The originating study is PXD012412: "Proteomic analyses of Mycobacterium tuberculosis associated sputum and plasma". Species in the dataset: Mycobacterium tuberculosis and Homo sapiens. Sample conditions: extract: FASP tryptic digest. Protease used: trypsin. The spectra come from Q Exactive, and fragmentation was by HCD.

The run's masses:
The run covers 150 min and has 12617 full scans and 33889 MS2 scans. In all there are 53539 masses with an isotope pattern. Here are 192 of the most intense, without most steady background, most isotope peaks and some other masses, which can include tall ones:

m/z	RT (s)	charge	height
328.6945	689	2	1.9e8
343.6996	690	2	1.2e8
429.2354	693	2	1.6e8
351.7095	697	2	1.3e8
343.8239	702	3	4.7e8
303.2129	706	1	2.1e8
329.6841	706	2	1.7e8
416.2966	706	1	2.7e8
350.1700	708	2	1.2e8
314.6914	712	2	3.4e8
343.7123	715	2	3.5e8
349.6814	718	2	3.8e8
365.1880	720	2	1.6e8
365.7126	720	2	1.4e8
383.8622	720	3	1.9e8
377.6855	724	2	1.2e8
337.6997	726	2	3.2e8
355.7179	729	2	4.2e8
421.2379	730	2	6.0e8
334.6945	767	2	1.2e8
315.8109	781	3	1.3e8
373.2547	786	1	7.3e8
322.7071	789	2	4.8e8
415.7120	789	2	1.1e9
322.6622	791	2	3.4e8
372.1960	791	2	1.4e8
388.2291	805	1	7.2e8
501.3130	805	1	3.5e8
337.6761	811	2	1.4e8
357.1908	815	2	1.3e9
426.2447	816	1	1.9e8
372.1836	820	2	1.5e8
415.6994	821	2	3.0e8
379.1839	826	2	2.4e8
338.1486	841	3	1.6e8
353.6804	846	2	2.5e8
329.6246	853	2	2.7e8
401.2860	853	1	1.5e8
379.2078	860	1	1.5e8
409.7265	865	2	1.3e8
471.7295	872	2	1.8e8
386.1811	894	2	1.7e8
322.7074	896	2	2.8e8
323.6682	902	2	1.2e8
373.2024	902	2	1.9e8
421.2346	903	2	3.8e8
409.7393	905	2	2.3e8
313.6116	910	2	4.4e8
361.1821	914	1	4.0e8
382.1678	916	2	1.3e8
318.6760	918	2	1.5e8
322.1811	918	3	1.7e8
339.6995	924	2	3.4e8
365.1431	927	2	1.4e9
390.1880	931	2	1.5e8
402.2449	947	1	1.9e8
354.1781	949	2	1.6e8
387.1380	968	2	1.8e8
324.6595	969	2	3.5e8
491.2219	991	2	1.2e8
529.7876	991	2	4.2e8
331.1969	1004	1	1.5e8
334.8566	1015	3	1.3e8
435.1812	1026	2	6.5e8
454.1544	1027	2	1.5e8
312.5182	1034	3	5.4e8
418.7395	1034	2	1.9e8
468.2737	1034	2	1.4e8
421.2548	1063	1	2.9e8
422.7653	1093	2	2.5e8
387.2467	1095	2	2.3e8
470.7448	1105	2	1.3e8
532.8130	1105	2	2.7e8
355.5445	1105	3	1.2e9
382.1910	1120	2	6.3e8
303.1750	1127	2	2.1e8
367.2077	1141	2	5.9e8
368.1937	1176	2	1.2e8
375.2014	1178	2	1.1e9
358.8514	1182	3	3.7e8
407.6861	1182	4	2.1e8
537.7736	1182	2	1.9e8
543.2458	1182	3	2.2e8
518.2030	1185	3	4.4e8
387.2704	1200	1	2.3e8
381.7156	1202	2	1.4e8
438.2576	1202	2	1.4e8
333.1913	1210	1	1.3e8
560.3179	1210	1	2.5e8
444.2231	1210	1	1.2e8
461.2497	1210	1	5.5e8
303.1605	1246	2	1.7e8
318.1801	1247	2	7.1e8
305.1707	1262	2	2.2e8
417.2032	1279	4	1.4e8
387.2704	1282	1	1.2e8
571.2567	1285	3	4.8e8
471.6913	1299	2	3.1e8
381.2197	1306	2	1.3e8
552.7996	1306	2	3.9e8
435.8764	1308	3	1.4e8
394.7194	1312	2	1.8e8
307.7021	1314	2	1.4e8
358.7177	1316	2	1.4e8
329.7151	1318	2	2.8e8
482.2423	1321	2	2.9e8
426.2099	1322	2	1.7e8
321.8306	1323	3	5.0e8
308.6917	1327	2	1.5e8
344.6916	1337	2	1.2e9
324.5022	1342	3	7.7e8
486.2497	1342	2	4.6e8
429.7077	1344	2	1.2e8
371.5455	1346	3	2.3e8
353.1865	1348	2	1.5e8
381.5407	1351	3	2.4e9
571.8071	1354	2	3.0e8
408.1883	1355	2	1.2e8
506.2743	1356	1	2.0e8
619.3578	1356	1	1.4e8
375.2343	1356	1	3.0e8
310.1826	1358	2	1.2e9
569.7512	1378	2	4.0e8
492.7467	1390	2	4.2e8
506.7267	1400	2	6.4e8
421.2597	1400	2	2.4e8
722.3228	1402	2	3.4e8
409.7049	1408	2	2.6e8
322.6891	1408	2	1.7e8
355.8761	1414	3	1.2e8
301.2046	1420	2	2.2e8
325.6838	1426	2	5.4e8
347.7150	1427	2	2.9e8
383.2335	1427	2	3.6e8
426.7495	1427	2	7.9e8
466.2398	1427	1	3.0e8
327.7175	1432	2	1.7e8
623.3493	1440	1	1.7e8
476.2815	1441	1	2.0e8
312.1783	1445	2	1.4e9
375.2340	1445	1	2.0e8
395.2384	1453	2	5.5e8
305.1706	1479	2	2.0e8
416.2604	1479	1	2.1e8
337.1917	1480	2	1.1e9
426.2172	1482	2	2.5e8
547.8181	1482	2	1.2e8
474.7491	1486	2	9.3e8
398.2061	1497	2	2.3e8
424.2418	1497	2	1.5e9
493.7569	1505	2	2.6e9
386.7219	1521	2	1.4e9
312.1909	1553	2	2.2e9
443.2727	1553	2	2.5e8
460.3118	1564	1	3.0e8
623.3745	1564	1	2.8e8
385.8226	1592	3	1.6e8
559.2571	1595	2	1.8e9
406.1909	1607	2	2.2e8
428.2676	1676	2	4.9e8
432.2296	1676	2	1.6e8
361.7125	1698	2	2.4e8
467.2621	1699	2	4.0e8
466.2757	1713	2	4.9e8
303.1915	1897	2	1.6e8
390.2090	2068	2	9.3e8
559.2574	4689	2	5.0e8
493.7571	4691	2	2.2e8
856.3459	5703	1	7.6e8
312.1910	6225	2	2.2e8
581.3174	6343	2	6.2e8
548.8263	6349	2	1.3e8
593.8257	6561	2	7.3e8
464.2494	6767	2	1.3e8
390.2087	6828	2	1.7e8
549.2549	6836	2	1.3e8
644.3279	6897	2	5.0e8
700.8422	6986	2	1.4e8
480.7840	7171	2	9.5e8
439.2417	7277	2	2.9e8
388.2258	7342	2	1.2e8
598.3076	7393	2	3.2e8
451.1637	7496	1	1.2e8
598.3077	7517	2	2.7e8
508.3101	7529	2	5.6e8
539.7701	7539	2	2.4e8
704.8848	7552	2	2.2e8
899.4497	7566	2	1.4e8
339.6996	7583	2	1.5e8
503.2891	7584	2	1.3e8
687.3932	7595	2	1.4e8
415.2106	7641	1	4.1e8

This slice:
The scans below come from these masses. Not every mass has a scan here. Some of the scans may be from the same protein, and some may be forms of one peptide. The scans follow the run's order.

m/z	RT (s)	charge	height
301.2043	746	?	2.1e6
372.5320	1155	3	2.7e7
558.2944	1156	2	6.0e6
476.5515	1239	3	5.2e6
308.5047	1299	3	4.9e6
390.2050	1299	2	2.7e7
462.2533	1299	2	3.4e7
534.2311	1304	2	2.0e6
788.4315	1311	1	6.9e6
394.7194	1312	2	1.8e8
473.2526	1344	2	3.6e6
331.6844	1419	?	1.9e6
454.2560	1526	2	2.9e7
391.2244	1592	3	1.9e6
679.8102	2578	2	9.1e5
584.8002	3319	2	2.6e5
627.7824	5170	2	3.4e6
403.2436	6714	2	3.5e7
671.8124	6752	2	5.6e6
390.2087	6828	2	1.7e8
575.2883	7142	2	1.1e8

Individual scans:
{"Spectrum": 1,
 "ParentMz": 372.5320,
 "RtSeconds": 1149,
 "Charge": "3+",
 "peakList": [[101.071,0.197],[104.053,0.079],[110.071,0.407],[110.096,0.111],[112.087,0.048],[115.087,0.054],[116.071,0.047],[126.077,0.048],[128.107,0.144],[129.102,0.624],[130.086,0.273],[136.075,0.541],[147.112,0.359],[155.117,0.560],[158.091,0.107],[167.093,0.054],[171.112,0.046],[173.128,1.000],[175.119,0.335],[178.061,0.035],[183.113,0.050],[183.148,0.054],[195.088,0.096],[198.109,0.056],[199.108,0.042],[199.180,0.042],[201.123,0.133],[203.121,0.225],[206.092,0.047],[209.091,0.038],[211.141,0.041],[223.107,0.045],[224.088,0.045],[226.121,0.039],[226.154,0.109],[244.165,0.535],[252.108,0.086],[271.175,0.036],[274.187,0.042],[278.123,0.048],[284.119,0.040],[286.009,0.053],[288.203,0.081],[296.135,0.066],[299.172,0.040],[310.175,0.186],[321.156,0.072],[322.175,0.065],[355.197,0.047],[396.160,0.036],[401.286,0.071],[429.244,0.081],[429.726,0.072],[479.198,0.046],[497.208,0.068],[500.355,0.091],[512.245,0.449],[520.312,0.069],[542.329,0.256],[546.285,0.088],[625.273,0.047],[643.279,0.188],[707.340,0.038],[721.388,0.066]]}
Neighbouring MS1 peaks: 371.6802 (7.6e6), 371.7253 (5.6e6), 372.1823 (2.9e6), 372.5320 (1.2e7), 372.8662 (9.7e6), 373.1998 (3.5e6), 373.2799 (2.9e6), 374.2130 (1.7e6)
Peak identities:
| m/z | ion |
|---|---|
| 110.071 | Imm-H |
| 129.102 | y(1)-H2O |
| 130.086 | y(1)-NH3 |
| 136.075 | Imm-Y |
| 147.112 | y(1) |
| 173.128 | a(2) |
| 183.113 | b(2)-H2O |
| 201.123 | b(2) |
| 278.123 | int(TGH-H2O) |
| 296.135 | int(TGH) |
| 310.175 | y(2) |
| 396.160 | int(GHNS) |
| 429.726 | y(7)²⁺ |
| 520.312 | y(4) |
| 721.388 | y(6) |
Candidate: VTGHNSPLYK - secure, 99%
Protein: Chitotriosidase-1 (CHIT1, Q13231)

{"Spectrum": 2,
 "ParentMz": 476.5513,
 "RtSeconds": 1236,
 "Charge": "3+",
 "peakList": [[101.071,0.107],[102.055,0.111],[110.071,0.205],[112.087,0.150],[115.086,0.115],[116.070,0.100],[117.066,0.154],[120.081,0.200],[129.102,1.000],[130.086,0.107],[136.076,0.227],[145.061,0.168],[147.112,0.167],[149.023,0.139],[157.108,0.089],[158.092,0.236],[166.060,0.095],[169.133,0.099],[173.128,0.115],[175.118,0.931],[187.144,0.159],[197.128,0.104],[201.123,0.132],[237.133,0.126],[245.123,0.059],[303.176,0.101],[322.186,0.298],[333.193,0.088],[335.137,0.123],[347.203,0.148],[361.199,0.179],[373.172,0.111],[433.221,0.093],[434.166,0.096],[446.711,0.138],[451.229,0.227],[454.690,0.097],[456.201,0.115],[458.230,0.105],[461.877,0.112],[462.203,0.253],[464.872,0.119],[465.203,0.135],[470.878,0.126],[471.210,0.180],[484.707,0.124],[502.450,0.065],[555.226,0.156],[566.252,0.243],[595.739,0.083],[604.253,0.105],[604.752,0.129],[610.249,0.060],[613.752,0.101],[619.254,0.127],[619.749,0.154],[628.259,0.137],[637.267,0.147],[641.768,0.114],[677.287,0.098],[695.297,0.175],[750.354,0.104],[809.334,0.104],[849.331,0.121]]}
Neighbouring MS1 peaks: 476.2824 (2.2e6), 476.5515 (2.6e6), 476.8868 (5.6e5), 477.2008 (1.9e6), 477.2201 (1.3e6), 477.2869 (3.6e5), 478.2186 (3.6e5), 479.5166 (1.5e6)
Peak identities: nothing assigned
Candidate: none found

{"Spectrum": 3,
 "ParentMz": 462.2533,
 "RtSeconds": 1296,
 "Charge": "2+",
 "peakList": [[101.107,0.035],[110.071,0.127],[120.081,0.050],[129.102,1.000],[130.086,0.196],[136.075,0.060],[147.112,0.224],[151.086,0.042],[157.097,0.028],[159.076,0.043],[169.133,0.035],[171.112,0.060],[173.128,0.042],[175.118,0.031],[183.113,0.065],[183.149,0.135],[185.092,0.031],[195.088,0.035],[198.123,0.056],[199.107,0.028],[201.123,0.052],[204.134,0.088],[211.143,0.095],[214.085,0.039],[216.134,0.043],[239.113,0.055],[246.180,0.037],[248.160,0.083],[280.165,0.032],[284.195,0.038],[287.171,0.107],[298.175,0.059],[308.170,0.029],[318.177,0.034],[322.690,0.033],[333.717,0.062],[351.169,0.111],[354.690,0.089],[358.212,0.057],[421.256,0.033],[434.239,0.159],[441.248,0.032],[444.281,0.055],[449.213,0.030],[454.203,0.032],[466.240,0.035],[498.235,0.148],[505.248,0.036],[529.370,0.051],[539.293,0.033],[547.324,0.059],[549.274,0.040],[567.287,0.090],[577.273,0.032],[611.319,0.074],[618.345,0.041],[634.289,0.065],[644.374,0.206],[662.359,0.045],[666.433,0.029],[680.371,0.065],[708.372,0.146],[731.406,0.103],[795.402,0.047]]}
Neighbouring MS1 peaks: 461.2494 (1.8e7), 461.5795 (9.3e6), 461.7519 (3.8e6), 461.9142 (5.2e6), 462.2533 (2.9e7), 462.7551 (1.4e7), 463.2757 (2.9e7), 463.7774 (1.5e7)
Peak identities:
| m/z | ion |
|---|---|
| 101.107 | a(1) |
| 120.081 | Imm-F |
| 129.102 | y(1)-H2O |
| 130.086 | y(1)-NH3 |
| 147.112 | y(1) |
| 198.123 | b(2)-H2O |
| 199.107 | b(2)-NH3 |
| 204.134 | y(2) |
| 216.134 | b(2) |
| 280.165 | int(SPL-H2O) |
| 287.171 | b(5)²⁺ |
| 298.175 | int(SPL) |
| 322.690 | y(6)-CH4SO²⁺ |
| 351.169 | y(3) |
| 354.690 | y(6)²⁺ |
| 358.212 | int(PLF) |
| 434.239 | y(4)-CH4SO |
| 498.235 | y(4) |
| 505.248 | int(PLFM[Oxidation]) |
| 547.324 | y(5)-CH4SO |
| 611.319 | y(5) |
| 644.374 | y(6)-CH4SO |
| 708.372 | y(6) |
| 731.406 | y(7)-CH4SO |
| 795.402 | y(7) |
Candidate: KSPLFM[Oxidation]GK - secure, 99%
Protein: Alpha-1-antitrypsin (SERPINA1, P01009)

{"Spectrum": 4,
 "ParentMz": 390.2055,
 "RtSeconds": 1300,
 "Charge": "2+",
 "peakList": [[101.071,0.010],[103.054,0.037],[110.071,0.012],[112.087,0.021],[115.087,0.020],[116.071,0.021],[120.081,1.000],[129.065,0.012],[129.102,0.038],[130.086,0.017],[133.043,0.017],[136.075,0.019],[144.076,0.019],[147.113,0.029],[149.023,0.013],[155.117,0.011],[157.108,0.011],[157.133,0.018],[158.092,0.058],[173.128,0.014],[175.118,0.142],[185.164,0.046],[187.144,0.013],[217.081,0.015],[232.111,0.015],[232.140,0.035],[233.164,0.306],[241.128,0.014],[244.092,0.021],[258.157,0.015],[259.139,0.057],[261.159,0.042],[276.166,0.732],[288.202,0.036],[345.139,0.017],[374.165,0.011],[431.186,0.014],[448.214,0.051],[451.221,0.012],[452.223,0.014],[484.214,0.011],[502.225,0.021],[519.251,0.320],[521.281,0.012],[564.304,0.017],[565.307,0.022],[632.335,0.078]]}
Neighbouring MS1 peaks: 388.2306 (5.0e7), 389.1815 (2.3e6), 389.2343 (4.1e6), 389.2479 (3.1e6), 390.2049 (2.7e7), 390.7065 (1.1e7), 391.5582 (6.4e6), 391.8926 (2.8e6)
Peak identities:
| m/z | ion |
|---|---|
| 101.071 | int(AG-CO) |
| 112.087 | Imm-R-NH3 |
| 120.081 | Imm-F |
| 129.065 | int(AG) |
| 157.108 | y(1)-H2O |
| 158.092 | y(1)-NH3 |
| 175.118 | y(1) |
| 217.081 | int(DT) |
| 233.164 | a(2) |
| 244.092 | int(AGD) |
| 258.157 | y(2)-H2O |
| 259.139 | y(2)-NH3 |
| 261.159 | b(2) |
| 276.166 | y(2) |
| 345.139 | int(AGDT) |
| 374.165 | y(3)-NH3 |
| 431.186 | y(4)-NH3 |
| 448.214 | y(4) |
| 502.225 | y(5)-NH3 |
| 519.251 | y(5) |
| 632.335 | y(6) |
Candidate: FLAGDTR - secure, 99%
Protein: Myeloperoxidase (MPO, P05164) (or a close relative)

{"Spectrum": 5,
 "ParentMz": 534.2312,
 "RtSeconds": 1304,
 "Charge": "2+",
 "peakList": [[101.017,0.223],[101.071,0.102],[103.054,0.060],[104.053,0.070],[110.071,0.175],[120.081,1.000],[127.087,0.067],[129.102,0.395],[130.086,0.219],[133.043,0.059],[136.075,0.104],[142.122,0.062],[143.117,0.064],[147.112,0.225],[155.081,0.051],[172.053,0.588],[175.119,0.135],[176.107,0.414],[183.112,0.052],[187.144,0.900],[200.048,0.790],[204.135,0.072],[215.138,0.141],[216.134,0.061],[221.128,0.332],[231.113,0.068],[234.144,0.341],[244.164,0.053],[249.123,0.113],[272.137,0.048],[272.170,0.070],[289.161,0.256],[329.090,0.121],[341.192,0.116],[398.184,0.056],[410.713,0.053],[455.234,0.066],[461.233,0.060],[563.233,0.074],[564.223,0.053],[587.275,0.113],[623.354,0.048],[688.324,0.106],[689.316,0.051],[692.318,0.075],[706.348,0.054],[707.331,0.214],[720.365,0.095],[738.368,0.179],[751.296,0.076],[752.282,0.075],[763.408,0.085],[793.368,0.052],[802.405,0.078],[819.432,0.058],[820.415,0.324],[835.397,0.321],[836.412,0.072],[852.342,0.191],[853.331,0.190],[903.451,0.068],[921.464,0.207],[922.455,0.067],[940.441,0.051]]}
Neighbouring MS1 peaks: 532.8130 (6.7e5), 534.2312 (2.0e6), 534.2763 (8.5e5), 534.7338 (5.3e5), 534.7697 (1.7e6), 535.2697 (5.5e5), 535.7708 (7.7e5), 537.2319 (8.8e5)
Peak identities:
| m/z | ion |
|---|---|
| 104.053 | Imm-M |
| 133.043 | Imm-C(cam) |
| 175.119 | y(1) |
| 187.144 | a(2) |
| 215.138 | b(2) |
| 272.137 | y(2)-NH3 |
| 289.161 | y(2) |
| 564.223 | y(4) |
| 752.282 | y(6) |
| 853.331 | y(7) |
Candidate: TITGMC[Carbamidomethyl]N[Deamidated]NR - uncertain, 60%
Protein: Myeloperoxidase (MPO, P05164), if the peptide is right

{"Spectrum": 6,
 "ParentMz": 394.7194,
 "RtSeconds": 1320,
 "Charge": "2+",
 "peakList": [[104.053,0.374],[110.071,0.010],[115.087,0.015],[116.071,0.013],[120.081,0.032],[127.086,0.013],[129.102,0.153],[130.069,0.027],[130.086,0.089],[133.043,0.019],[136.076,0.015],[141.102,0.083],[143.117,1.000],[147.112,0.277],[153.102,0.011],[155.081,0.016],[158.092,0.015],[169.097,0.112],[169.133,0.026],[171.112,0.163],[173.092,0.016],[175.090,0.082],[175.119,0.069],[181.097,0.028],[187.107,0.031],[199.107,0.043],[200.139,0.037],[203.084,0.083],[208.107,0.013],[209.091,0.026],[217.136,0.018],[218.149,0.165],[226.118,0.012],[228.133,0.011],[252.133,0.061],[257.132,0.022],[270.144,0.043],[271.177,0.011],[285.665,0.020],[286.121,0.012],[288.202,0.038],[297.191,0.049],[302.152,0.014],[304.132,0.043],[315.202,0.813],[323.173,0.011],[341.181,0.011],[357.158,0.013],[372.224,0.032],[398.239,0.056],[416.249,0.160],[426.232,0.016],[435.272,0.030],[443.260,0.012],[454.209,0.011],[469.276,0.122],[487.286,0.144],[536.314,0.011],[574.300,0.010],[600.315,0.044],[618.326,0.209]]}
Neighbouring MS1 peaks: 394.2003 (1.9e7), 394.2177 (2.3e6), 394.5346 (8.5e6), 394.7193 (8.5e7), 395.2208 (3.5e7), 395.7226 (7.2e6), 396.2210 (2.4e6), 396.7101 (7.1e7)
Peak identities:
| m/z | ion |
|---|---|
| 104.053 | Imm-M |
| 129.102 | y(1)-H2O |
| 130.086 | y(1)-NH3 |
| 141.102 | int(PA-CO) |
| 143.117 | a(2) |
| 147.112 | y(1) |
| 153.102 | b(2)-H2O |
| 155.081 | int(AT-H2O) |
| 169.097 | int(PA) |
| 171.112 | b(2) |
| 173.092 | int(AT) |
| 175.090 | int(MA-CO) |
| 181.097 | int(TP-H2O) |
| 199.107 | int(TP) |
| 200.139 | y(2)-H2O |
| 203.084 | int(MA) |
| 218.149 | y(2) |
| 252.133 | int(ATP-H2O) |
| 270.144 | int(ATP) |
| 286.121 | int(MAT-H2O) |
| 297.191 | y(3)-H2O |
| 302.152 | b(3) |
| 304.132 | int(MAT) |
| 315.202 | y(3) |
| 341.181 | int(ATPA) |
| 398.239 | y(4)-H2O |
| 416.249 | y(4) |
| 469.276 | y(5)-H2O |
| 487.286 | y(5) |
| 600.315 | y(6)-H2O |
| 618.326 | y(6) |
Candidate: GLMATPAK - secure, 99%
Protein: Myeloperoxidase (MPO, P05164) (or a close relative)

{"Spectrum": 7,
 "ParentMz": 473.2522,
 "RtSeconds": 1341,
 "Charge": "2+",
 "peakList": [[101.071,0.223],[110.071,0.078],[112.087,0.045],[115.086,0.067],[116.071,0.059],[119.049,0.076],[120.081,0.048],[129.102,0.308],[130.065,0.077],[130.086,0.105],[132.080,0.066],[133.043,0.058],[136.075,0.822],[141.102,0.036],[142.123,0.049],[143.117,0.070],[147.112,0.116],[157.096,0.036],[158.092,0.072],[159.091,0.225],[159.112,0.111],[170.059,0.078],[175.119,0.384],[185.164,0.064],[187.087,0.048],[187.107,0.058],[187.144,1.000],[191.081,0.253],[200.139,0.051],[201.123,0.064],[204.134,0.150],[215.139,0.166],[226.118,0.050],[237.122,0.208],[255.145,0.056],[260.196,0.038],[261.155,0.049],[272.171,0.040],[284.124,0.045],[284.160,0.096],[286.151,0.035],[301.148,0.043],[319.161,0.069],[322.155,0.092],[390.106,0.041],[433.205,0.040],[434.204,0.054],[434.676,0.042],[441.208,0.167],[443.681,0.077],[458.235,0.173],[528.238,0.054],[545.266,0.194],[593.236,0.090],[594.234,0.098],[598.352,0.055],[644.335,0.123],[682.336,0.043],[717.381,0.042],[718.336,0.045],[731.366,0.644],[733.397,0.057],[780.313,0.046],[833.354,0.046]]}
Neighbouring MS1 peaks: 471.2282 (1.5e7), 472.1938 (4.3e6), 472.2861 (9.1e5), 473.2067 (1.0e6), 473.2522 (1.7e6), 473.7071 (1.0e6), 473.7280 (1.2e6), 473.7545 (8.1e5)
Peak identities:
| m/z | ion |
|---|---|
| 112.087 | Imm-R-NH3 |
| 158.092 | y(1)-NH3 |
| 175.119 | y(1) |
| 187.144 | a(2) |
| 215.139 | b(2) |
| 284.124 | int(PGE) |
| 284.160 | b(3)-H2O |
| 286.151 | y(2)-H2O |
| 441.208 | y(4)-NH3 |
| 458.235 | y(4) |
| 528.238 | y(5)-NH3 |
| 545.266 | y(5) |
| 644.335 | y(6) |
| 731.366 | y(7) |
Candidate: TLSVSPGER - secure, 99%
Protein: Immunoglobulin kappa variable 3-15 (IGKV3-15, P01624) (or a close relative)

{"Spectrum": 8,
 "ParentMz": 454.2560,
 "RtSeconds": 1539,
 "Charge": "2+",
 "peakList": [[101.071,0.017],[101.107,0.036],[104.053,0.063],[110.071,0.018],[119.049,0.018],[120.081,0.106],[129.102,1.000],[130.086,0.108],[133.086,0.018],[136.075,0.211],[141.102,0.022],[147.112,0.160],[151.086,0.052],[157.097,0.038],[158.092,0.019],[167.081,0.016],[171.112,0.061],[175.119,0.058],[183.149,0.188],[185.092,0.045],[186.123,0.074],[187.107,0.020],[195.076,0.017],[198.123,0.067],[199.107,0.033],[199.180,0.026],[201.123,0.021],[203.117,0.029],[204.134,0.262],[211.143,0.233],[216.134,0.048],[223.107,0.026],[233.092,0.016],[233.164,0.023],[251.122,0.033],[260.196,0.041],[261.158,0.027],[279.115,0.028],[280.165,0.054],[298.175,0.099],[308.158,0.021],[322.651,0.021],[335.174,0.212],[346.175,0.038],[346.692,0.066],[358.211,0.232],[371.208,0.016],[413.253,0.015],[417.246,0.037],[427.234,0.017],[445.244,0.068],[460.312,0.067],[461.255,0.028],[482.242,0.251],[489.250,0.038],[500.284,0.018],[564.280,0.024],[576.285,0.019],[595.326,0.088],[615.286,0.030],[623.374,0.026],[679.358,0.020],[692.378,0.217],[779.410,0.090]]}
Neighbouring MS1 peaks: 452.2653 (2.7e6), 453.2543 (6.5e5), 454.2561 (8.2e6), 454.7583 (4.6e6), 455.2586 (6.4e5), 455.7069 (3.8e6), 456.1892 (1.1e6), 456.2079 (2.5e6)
Relative to scan 3, the neutral mass is about 15.99 Da lighter. Shared peaks include scan 3's b(2), y(1) and y(2). Moved by the same mass, divided by the ion's charge: scan 3's y(3) to 335.174, y(4) to 482.242, y(5) to 595.326, y(6) to 692.378, y(6)²⁺ to 346.692.
Peak identities:
| m/z | ion |
|---|---|
| 101.107 | a(1) |
| 104.053 | Imm-M |
| 120.081 | Imm-F |
| 129.102 | y(1)-H2O |
| 130.086 | y(1)-NH3 |
| 147.112 | y(1) |
| 186.123 | y(2)-H2O |
| 187.107 | y(2)-NH3 |
| 198.123 | b(2)-H2O |
| 199.107 | b(2)-NH3 |
| 204.134 | y(2) |
| 216.134 | b(2) |
| 280.165 | int(SPL-H2O) |
| 298.175 | int(SPL) |
| 335.174 | y(3) |
| 346.692 | y(6)²⁺ |
| 358.211 | int(PLF) |
| 445.244 | int(SPLF) |
| 482.242 | y(4) |
| 489.250 | int(PLFM) |
| 595.326 | y(5) |
| 692.378 | y(6) |
| 779.410 | y(7) |
Candidate: KSPLFMGK - secure, 99%
Protein: Alpha-1-antitrypsin (SERPINA1, P01009)

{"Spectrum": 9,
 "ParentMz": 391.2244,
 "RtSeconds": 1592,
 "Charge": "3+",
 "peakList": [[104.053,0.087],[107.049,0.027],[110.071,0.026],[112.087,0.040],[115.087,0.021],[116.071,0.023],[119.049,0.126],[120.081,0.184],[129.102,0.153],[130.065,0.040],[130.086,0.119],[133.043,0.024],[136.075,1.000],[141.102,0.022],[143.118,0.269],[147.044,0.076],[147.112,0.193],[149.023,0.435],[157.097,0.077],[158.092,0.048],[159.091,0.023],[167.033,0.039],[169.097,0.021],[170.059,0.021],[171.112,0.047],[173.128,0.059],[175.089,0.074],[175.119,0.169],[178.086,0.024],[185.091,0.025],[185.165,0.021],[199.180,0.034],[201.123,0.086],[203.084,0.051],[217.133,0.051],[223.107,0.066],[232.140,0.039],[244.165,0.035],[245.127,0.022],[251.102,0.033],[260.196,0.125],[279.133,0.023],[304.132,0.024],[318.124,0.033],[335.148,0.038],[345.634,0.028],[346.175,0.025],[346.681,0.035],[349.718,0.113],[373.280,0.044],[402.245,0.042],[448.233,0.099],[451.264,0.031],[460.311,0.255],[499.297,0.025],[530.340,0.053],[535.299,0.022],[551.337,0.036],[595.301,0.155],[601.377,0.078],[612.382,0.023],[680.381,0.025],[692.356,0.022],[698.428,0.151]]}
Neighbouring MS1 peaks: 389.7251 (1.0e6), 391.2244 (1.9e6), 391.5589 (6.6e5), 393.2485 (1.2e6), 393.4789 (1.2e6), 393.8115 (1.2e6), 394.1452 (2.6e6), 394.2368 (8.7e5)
Relative to scan 6, the neutral mass is about 383.23 Da heavier. Recurring here: that scan's b(2). Shifted by that mass: that scan's y(1) to 530.340 (y(4) here), y(2) to 601.377 (y(5) here), y(3) to 698.428 (y(6) here).
Peak identities:
| m/z | ion |
|---|---|
| 104.053 | Imm-M |
| 112.087 | Imm-R-NH3 |
| 143.118 | a(2) |
| 158.092 | y(1)-NH3 |
| 171.112 | b(2) |
| 175.119 | y(1) |
| 349.718 | y(6)²⁺ |
| 402.245 | y(3) |
| 530.340 | y(4) |
| 601.377 | y(5) |
| 698.428 | y(6) |
Candidate: GLMATPAKLNR - secure, 99%
Protein: Myeloperoxidase (MPO, P05164) (or a close relative)

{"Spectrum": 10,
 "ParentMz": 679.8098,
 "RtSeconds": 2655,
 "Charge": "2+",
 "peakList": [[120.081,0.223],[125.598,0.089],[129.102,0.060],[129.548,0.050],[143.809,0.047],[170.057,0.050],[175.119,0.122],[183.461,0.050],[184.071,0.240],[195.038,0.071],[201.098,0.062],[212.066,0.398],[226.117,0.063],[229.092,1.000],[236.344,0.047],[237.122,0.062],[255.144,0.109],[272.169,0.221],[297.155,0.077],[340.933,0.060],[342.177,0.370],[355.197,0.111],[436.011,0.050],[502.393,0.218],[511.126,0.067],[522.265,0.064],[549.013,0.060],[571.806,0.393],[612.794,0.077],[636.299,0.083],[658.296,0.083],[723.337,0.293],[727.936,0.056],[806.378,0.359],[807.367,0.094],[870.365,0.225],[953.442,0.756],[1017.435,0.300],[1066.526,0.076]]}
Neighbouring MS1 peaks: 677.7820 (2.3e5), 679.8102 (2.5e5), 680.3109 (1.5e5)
Peak identities:
| m/z | ion |
|---|---|
| 120.081 | Imm-F |
| 175.119 | y(1) |
| 201.098 | a(2) |
| 212.066 | b(2)-NH3 |
| 229.092 | b(2) |
| 255.144 | y(2)-NH3 |
| 272.169 | y(2) |
| 342.177 | b(3) |
| 522.265 | y(4) |
| 636.299 | y(5) |
| 723.337 | y(6) |
| 806.378 | y(7)-CH4SO |
| 870.365 | y(7) |
| 953.442 | y(8)-CH4SO |
| 1017.435 | y(8) |
| 1066.526 | y(9)-CH4SO |
Candidate: NNIFM[Oxidation]SNSYPR - secure, 99%
Protein: Myeloperoxidase (MPO, P05164)

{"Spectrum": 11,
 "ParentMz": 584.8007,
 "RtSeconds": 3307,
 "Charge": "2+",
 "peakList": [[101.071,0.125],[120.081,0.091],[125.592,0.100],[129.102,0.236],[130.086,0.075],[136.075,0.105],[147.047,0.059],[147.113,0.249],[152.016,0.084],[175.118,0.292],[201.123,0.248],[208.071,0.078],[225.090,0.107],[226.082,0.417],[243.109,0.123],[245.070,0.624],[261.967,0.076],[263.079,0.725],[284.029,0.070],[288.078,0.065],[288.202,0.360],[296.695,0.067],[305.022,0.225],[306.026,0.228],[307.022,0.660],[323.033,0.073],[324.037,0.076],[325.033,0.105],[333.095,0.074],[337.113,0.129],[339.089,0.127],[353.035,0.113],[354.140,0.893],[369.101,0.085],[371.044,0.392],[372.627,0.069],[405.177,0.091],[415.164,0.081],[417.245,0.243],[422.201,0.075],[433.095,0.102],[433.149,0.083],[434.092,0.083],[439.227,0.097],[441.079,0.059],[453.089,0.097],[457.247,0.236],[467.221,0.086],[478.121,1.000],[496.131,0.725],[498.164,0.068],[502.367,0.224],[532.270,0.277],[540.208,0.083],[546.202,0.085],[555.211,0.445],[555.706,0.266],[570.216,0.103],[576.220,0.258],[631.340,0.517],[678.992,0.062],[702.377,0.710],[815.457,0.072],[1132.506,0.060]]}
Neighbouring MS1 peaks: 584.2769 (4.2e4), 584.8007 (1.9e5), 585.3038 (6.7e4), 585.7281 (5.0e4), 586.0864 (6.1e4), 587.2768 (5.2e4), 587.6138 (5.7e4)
Peak identities:
| m/z | ion |
|---|---|
| 101.071 | Imm-Q |
| 175.118 | y(1) |
| 208.071 | b(2)-H2O |
| 226.082 | b(2) |
| 288.202 | y(2) |
| 337.113 | b(3)-NH3 |
| 354.140 | b(3) |
| 417.245 | y(3) |
| 439.227 | a(4) |
| 467.221 | b(4) |
| 532.270 | y(4) |
| 631.340 | y(5) |
| 702.377 | y(6) |
| 815.457 | y(7) |
Candidate: [Gln->pyro-Glu]-QNQIAVDEIR - secure, 99%
Protein: Myeloperoxidase (MPO, P05164)

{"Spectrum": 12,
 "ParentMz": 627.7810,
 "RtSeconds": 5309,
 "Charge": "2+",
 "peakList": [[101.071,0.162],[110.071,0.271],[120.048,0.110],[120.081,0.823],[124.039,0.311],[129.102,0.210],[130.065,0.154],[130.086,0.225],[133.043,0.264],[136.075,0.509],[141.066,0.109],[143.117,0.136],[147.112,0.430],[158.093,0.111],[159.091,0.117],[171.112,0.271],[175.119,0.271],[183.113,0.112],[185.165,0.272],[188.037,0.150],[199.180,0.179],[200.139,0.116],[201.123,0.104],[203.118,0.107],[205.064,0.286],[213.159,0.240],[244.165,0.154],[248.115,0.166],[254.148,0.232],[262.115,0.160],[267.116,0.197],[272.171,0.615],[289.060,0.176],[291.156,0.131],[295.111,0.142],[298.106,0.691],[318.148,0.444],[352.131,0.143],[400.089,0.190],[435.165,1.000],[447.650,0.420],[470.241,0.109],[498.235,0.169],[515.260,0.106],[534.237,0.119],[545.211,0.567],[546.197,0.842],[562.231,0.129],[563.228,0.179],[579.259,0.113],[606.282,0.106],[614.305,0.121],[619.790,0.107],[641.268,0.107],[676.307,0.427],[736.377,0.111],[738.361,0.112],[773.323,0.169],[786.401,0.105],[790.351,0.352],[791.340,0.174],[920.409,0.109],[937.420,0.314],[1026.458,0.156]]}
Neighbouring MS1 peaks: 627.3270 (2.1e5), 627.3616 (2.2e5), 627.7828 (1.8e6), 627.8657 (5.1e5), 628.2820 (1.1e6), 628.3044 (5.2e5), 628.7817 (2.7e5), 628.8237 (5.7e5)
Peak identities:
| m/z | ion |
|---|---|
| 101.071 | Imm-Q |
| 110.071 | Imm-H |
| 120.081 | Imm-F |
| 129.102 | y(1)-H2O |
| 130.086 | y(1)-NH3 |
| 143.117 | a(2) |
| 147.112 | y(1) |
| 171.112 | b(2) |
| 205.064 | int(GM[Oxidation]) |
| 254.148 | b(3)-CH4SO |
| 267.116 | int(M[Oxidation]F-CO) |
| 289.060 | int(HC[Trioxidation]) |
| 295.111 | int(M[Oxidation]F) |
| 298.106 | y(2) |
| 318.148 | b(3) |
| 352.131 | int(GM[Oxidation]F) |
| 435.165 | y(3) |
| 515.260 | b(5)-CH4SO |
| 545.211 | y(4)-H2O |
| 546.197 | y(4)-NH3 |
| 562.231 | b(5)-NH3 |
| 563.228 | y(4) |
| 579.259 | b(5) |
| 676.307 | y(5) |
| 773.323 | y(6)-NH3 |
| 790.351 | y(6) |
| 937.420 | y(7) |
Candidate: LGM[Oxidation]FNIQHC[Trioxidation]K - probable, 90%
Protein: Alpha-1-antitrypsin (SERPINA1, P01009)

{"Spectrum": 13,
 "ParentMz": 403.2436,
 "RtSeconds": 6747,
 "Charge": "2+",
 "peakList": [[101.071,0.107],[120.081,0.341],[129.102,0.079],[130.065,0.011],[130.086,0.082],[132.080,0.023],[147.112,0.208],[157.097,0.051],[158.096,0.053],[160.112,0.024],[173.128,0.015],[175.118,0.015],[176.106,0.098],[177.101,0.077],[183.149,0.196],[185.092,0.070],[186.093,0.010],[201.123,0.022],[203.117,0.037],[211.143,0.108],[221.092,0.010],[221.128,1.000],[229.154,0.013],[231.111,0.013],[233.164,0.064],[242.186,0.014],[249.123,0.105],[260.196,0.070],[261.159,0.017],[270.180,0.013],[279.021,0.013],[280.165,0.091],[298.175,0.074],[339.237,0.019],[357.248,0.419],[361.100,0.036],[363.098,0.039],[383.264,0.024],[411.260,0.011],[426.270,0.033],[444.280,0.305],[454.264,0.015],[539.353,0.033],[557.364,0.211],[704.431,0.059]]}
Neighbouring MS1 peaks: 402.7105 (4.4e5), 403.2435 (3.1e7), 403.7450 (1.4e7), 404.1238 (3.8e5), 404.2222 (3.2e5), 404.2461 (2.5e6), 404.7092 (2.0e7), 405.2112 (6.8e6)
Peak identities:
| m/z | ion |
|---|---|
| 120.081 | Imm-F |
| 129.102 | y(1)-H2O |
| 130.086 | y(1)-NH3 |
| 147.112 | y(1) |
| 157.097 | int(SP-CO) |
| 173.128 | int(IS-CO) |
| 183.149 | int(PI-CO) |
| 185.092 | int(SP) |
| 186.093 | int(SP) isotope |
| 201.123 | int(IS) |
| 211.143 | int(PI) |
| 221.128 | a(2) |
| 231.111 | b(2)-H2O |
| 233.164 | int(FI-CO) |
| 242.186 | y(2)-H2O |
| 249.123 | b(2) |
| 260.196 | y(2) |
| 261.159 | int(FI) |
| 270.180 | y(5)-H2O²⁺ |
| 280.165 | int(ISP-H2O) |
| 298.175 | int(ISP) |
| 339.237 | y(3)-H2O |
| 357.248 | y(3) |
| 411.260 | int(ISPI) |
| 426.270 | y(4)-H2O |
| 444.280 | y(4) |
| 539.353 | y(5)-H2O |
| 557.364 | y(5) |
| 704.431 | y(6) |
Candidate: TFISPIK - secure, 99%
Protein: Complement C3 (C3, P01024)

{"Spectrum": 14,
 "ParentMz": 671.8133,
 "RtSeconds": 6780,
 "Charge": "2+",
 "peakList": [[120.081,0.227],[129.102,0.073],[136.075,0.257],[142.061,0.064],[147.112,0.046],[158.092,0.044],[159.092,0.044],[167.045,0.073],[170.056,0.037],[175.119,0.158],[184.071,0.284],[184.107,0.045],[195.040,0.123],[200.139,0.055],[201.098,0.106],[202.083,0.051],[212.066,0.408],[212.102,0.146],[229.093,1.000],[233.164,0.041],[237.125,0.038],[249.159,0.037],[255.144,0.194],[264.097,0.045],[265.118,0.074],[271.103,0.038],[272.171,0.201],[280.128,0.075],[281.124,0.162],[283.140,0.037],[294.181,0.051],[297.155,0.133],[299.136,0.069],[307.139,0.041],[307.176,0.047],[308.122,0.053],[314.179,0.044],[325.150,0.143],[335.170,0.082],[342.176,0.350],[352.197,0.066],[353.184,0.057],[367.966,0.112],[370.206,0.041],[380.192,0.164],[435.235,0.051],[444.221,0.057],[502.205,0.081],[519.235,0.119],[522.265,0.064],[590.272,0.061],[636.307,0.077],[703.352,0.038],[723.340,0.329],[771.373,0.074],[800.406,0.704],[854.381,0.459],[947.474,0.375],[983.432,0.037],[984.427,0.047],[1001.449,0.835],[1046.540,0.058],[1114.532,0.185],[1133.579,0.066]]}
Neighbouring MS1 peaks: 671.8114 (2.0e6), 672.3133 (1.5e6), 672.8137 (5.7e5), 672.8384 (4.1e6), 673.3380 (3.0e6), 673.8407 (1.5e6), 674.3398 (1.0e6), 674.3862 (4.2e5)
Against scan 10, the neutral mass is about 15.99 Da lighter. Recurring here: scan 10's b(2), b(3), y(1), y(2), y(4), y(5) and y(6). Shifted by that mass: scan 10's y(7) to 854.381, y(8) to 1001.449.
Peak identities:
| m/z | ion |
|---|---|
| 120.081 | Imm-F |
| 136.075 | Imm-Y |
| 158.092 | y(1)-NH3 |
| 175.119 | y(1) |
| 184.071 | int(SN-H2O) |
| 201.098 | a(2) |
| 202.083 | int(SN) |
| 212.066 | b(2)-NH3 |
| 229.093 | b(2) |
| 255.144 | y(2)-NH3 |
| 272.171 | y(2) |
| 314.179 | a(3) |
| 325.150 | b(3)-NH3 |
| 342.176 | b(3) |
| 435.235 | y(3) |
| 522.265 | y(4) |
| 636.307 | y(5) |
| 723.340 | y(6) |
| 854.381 | y(7) |
| 983.432 | y(8)-H2O |
| 984.427 | y(8)-NH3 |
| 1001.449 | y(8) |
| 1114.532 | y(9) |
Candidate: NNIFMSNSYPR - secure, 99%
Protein: Myeloperoxidase (MPO, P05164)

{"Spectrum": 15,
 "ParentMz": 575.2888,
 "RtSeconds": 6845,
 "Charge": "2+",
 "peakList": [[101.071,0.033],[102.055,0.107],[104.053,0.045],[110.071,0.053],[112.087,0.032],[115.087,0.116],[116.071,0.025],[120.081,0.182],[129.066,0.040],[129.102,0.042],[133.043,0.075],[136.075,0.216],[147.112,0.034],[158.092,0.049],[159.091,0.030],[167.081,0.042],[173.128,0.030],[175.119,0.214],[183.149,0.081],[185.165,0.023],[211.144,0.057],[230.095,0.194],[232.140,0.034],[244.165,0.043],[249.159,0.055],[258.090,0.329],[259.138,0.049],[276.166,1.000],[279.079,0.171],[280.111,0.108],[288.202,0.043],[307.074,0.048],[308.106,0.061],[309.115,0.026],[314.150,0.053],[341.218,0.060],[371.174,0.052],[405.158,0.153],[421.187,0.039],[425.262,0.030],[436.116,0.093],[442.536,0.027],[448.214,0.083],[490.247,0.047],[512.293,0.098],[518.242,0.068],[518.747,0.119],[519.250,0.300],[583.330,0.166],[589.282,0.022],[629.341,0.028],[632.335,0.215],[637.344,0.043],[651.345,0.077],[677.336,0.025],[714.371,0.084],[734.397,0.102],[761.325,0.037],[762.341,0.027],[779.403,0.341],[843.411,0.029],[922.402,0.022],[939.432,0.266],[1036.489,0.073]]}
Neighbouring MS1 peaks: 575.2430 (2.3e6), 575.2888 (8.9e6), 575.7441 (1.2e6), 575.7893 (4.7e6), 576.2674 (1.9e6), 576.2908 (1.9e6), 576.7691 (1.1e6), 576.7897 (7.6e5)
Against scan 4, the neutral mass is about 370.17 Da heavier. Recurring here: scan 4's y(1), y(2), y(4), y(5) and y(6).
Peak identities:
| m/z | ion |
|---|---|
| 101.071 | int(AG-CO) |
| 112.087 | Imm-R-NH3 |
| 120.081 | Imm-F |
| 129.066 | int(AG) |
| 133.043 | Imm-C(cam) |
| 158.092 | y(1)-NH3 |
| 175.119 | y(1) |
| 183.149 | a(2) |
| 211.144 | b(2) |
| 230.095 | int(PC[Carbamidomethyl]-CO) |
| 258.090 | int(PC[Carbamidomethyl]) |
| 259.138 | y(2)-NH3 |
| 276.166 | y(2) |
| 280.111 | int(C[Carbamidomethyl]F-CO) |
| 308.106 | int(C[Carbamidomethyl]F) |
| 371.174 | b(3) |
| 405.158 | int(PC[Carbamidomethyl]F) |
| 421.187 | int(C[Carbamidomethyl]FL) |
| 448.214 | y(4) |
| 490.247 | a(4) |
| 518.242 | b(4) |
| 518.747 | y(9)²⁺ |
| 519.250 | y(5) |
| 589.282 | int(PC[Carbamidomethyl]FLA) |
| 632.335 | y(6) |
| 779.403 | y(7) |
| 922.402 | y(8)-NH3 |
| 939.432 | y(8) |
| 1036.489 | y(9) |
Candidate: IPC[Carbamidomethyl]FLAGDTR - secure, 99%
Protein: Myeloperoxidase (MPO, P05164) (or a close relative)

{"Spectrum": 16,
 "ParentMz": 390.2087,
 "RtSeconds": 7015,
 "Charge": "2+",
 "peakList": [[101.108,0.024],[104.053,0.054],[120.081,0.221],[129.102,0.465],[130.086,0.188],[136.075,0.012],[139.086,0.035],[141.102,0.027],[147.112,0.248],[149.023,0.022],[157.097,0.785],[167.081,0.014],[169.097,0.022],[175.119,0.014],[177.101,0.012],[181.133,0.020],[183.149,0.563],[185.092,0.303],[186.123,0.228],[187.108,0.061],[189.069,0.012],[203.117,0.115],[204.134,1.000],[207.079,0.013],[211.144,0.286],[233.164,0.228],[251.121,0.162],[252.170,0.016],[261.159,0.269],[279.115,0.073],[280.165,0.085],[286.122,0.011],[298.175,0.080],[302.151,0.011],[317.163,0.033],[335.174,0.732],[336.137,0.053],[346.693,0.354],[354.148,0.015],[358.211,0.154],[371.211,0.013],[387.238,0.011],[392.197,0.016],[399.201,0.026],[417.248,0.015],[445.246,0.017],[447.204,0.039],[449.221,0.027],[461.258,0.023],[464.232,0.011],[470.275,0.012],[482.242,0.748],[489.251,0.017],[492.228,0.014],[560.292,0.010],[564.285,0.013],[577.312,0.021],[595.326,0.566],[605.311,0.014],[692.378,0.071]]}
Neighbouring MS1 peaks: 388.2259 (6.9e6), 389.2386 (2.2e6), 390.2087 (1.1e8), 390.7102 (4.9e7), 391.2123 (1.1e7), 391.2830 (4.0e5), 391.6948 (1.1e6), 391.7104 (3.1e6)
Compared with scan 8, this peptide measures about 128.09 Da lighter. Recurring here: scan 8's y(1), y(2), y(3), y(4), y(5), y(6) and y(6)²⁺.
Peak identities:
| m/z | ion |
|---|---|
| 101.108 | Imm-K |
| 104.053 | Imm-M |
| 120.081 | Imm-F |
| 129.102 | y(1)-H2O |
| 130.086 | y(1)-NH3 |
| 147.112 | y(1) |
| 157.097 | a(2) |
| 167.081 | b(2)-H2O |
| 183.149 | int(PL-CO) |
| 185.092 | b(2) |
| 186.123 | y(2)-H2O |
| 187.108 | y(2)-NH3 |
| 189.069 | int(MG) |
| 204.134 | y(2) |
| 211.144 | int(PL) |
| 233.164 | int(LF-CO) |
| 251.121 | int(FM-CO) |
| 261.159 | int(LF) |
| 279.115 | int(FM) |
| 280.165 | b(3)-H2O |
| 298.175 | b(3) |
| 317.163 | y(3)-H2O |
| 335.174 | y(3) |
| 336.137 | int(FMG) |
| 346.693 | y(6)²⁺ |
| 358.211 | int(PLF) |
| 392.197 | int(LFM) |
| 417.248 | a(4) |
| 445.246 | b(4) |
| 449.221 | int(LFMG) |
| 464.232 | y(4)-H2O |
| 482.242 | y(4) |
| 489.251 | int(PLFM) |
| 595.326 | y(5) |
| 692.378 | y(6) |
Candidate: SPLFMGK - secure, 99%
Protein: Alpha-1-antitrypsin (SERPINA1, P01009)

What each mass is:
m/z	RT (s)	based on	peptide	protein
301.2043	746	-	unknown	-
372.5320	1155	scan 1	VTGHNSPLYK	CHIT1
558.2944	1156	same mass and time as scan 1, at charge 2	VTGHNSPLYK	CHIT1
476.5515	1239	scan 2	unknown	-
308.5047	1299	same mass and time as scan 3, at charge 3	KSPLFM[Oxidation]GK	SERPINA1
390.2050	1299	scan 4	FLAGDTR	MPO (or a close relative)
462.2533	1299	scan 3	KSPLFM[Oxidation]GK	SERPINA1
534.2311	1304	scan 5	TITGMC[Carbamidomethyl]N[Deamidated]NR (uncertain)	MPO, if the peptide is right
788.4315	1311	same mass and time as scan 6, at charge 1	GLMATPAK	MPO (or a close relative)
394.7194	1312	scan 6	GLMATPAK	MPO (or a close relative)
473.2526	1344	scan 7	TLSVSPGER	IGKV3-15 (or a close relative)
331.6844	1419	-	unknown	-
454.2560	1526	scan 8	KSPLFMGK	SERPINA1
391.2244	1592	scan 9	GLMATPAKLNR	MPO (or a close relative)
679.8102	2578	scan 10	NNIFM[Oxidation]SNSYPR	MPO
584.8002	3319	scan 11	[Gln->pyro-Glu]-QNQIAVDEIR	MPO
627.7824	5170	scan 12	LGM[Oxidation]FNIQHC[Trioxidation]K	SERPINA1
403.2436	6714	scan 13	TFISPIK	C3
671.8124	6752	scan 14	NNIFMSNSYPR	MPO
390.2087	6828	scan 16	SPLFMGK	SERPINA1
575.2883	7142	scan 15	IPC[Carbamidomethyl]FLAGDTR	MPO (or a close relative)

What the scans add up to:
- Scans 3, 8, 12 and 16: 3 peptides of Alpha-1-antitrypsin (SERPINA1, P01009). These scans cover residues 248-257 and 404-411 of its 418 residues.
- Scans 4, 6, 9, 10, 11, 14 and 15: 6 peptides of Myeloperoxidase (MPO, P05164). These scans cover residues 396-405, 549-569 and 715-725 of its 745 residues. 4 of the peptides could also come from a close relative. Scan 5 may belong here too.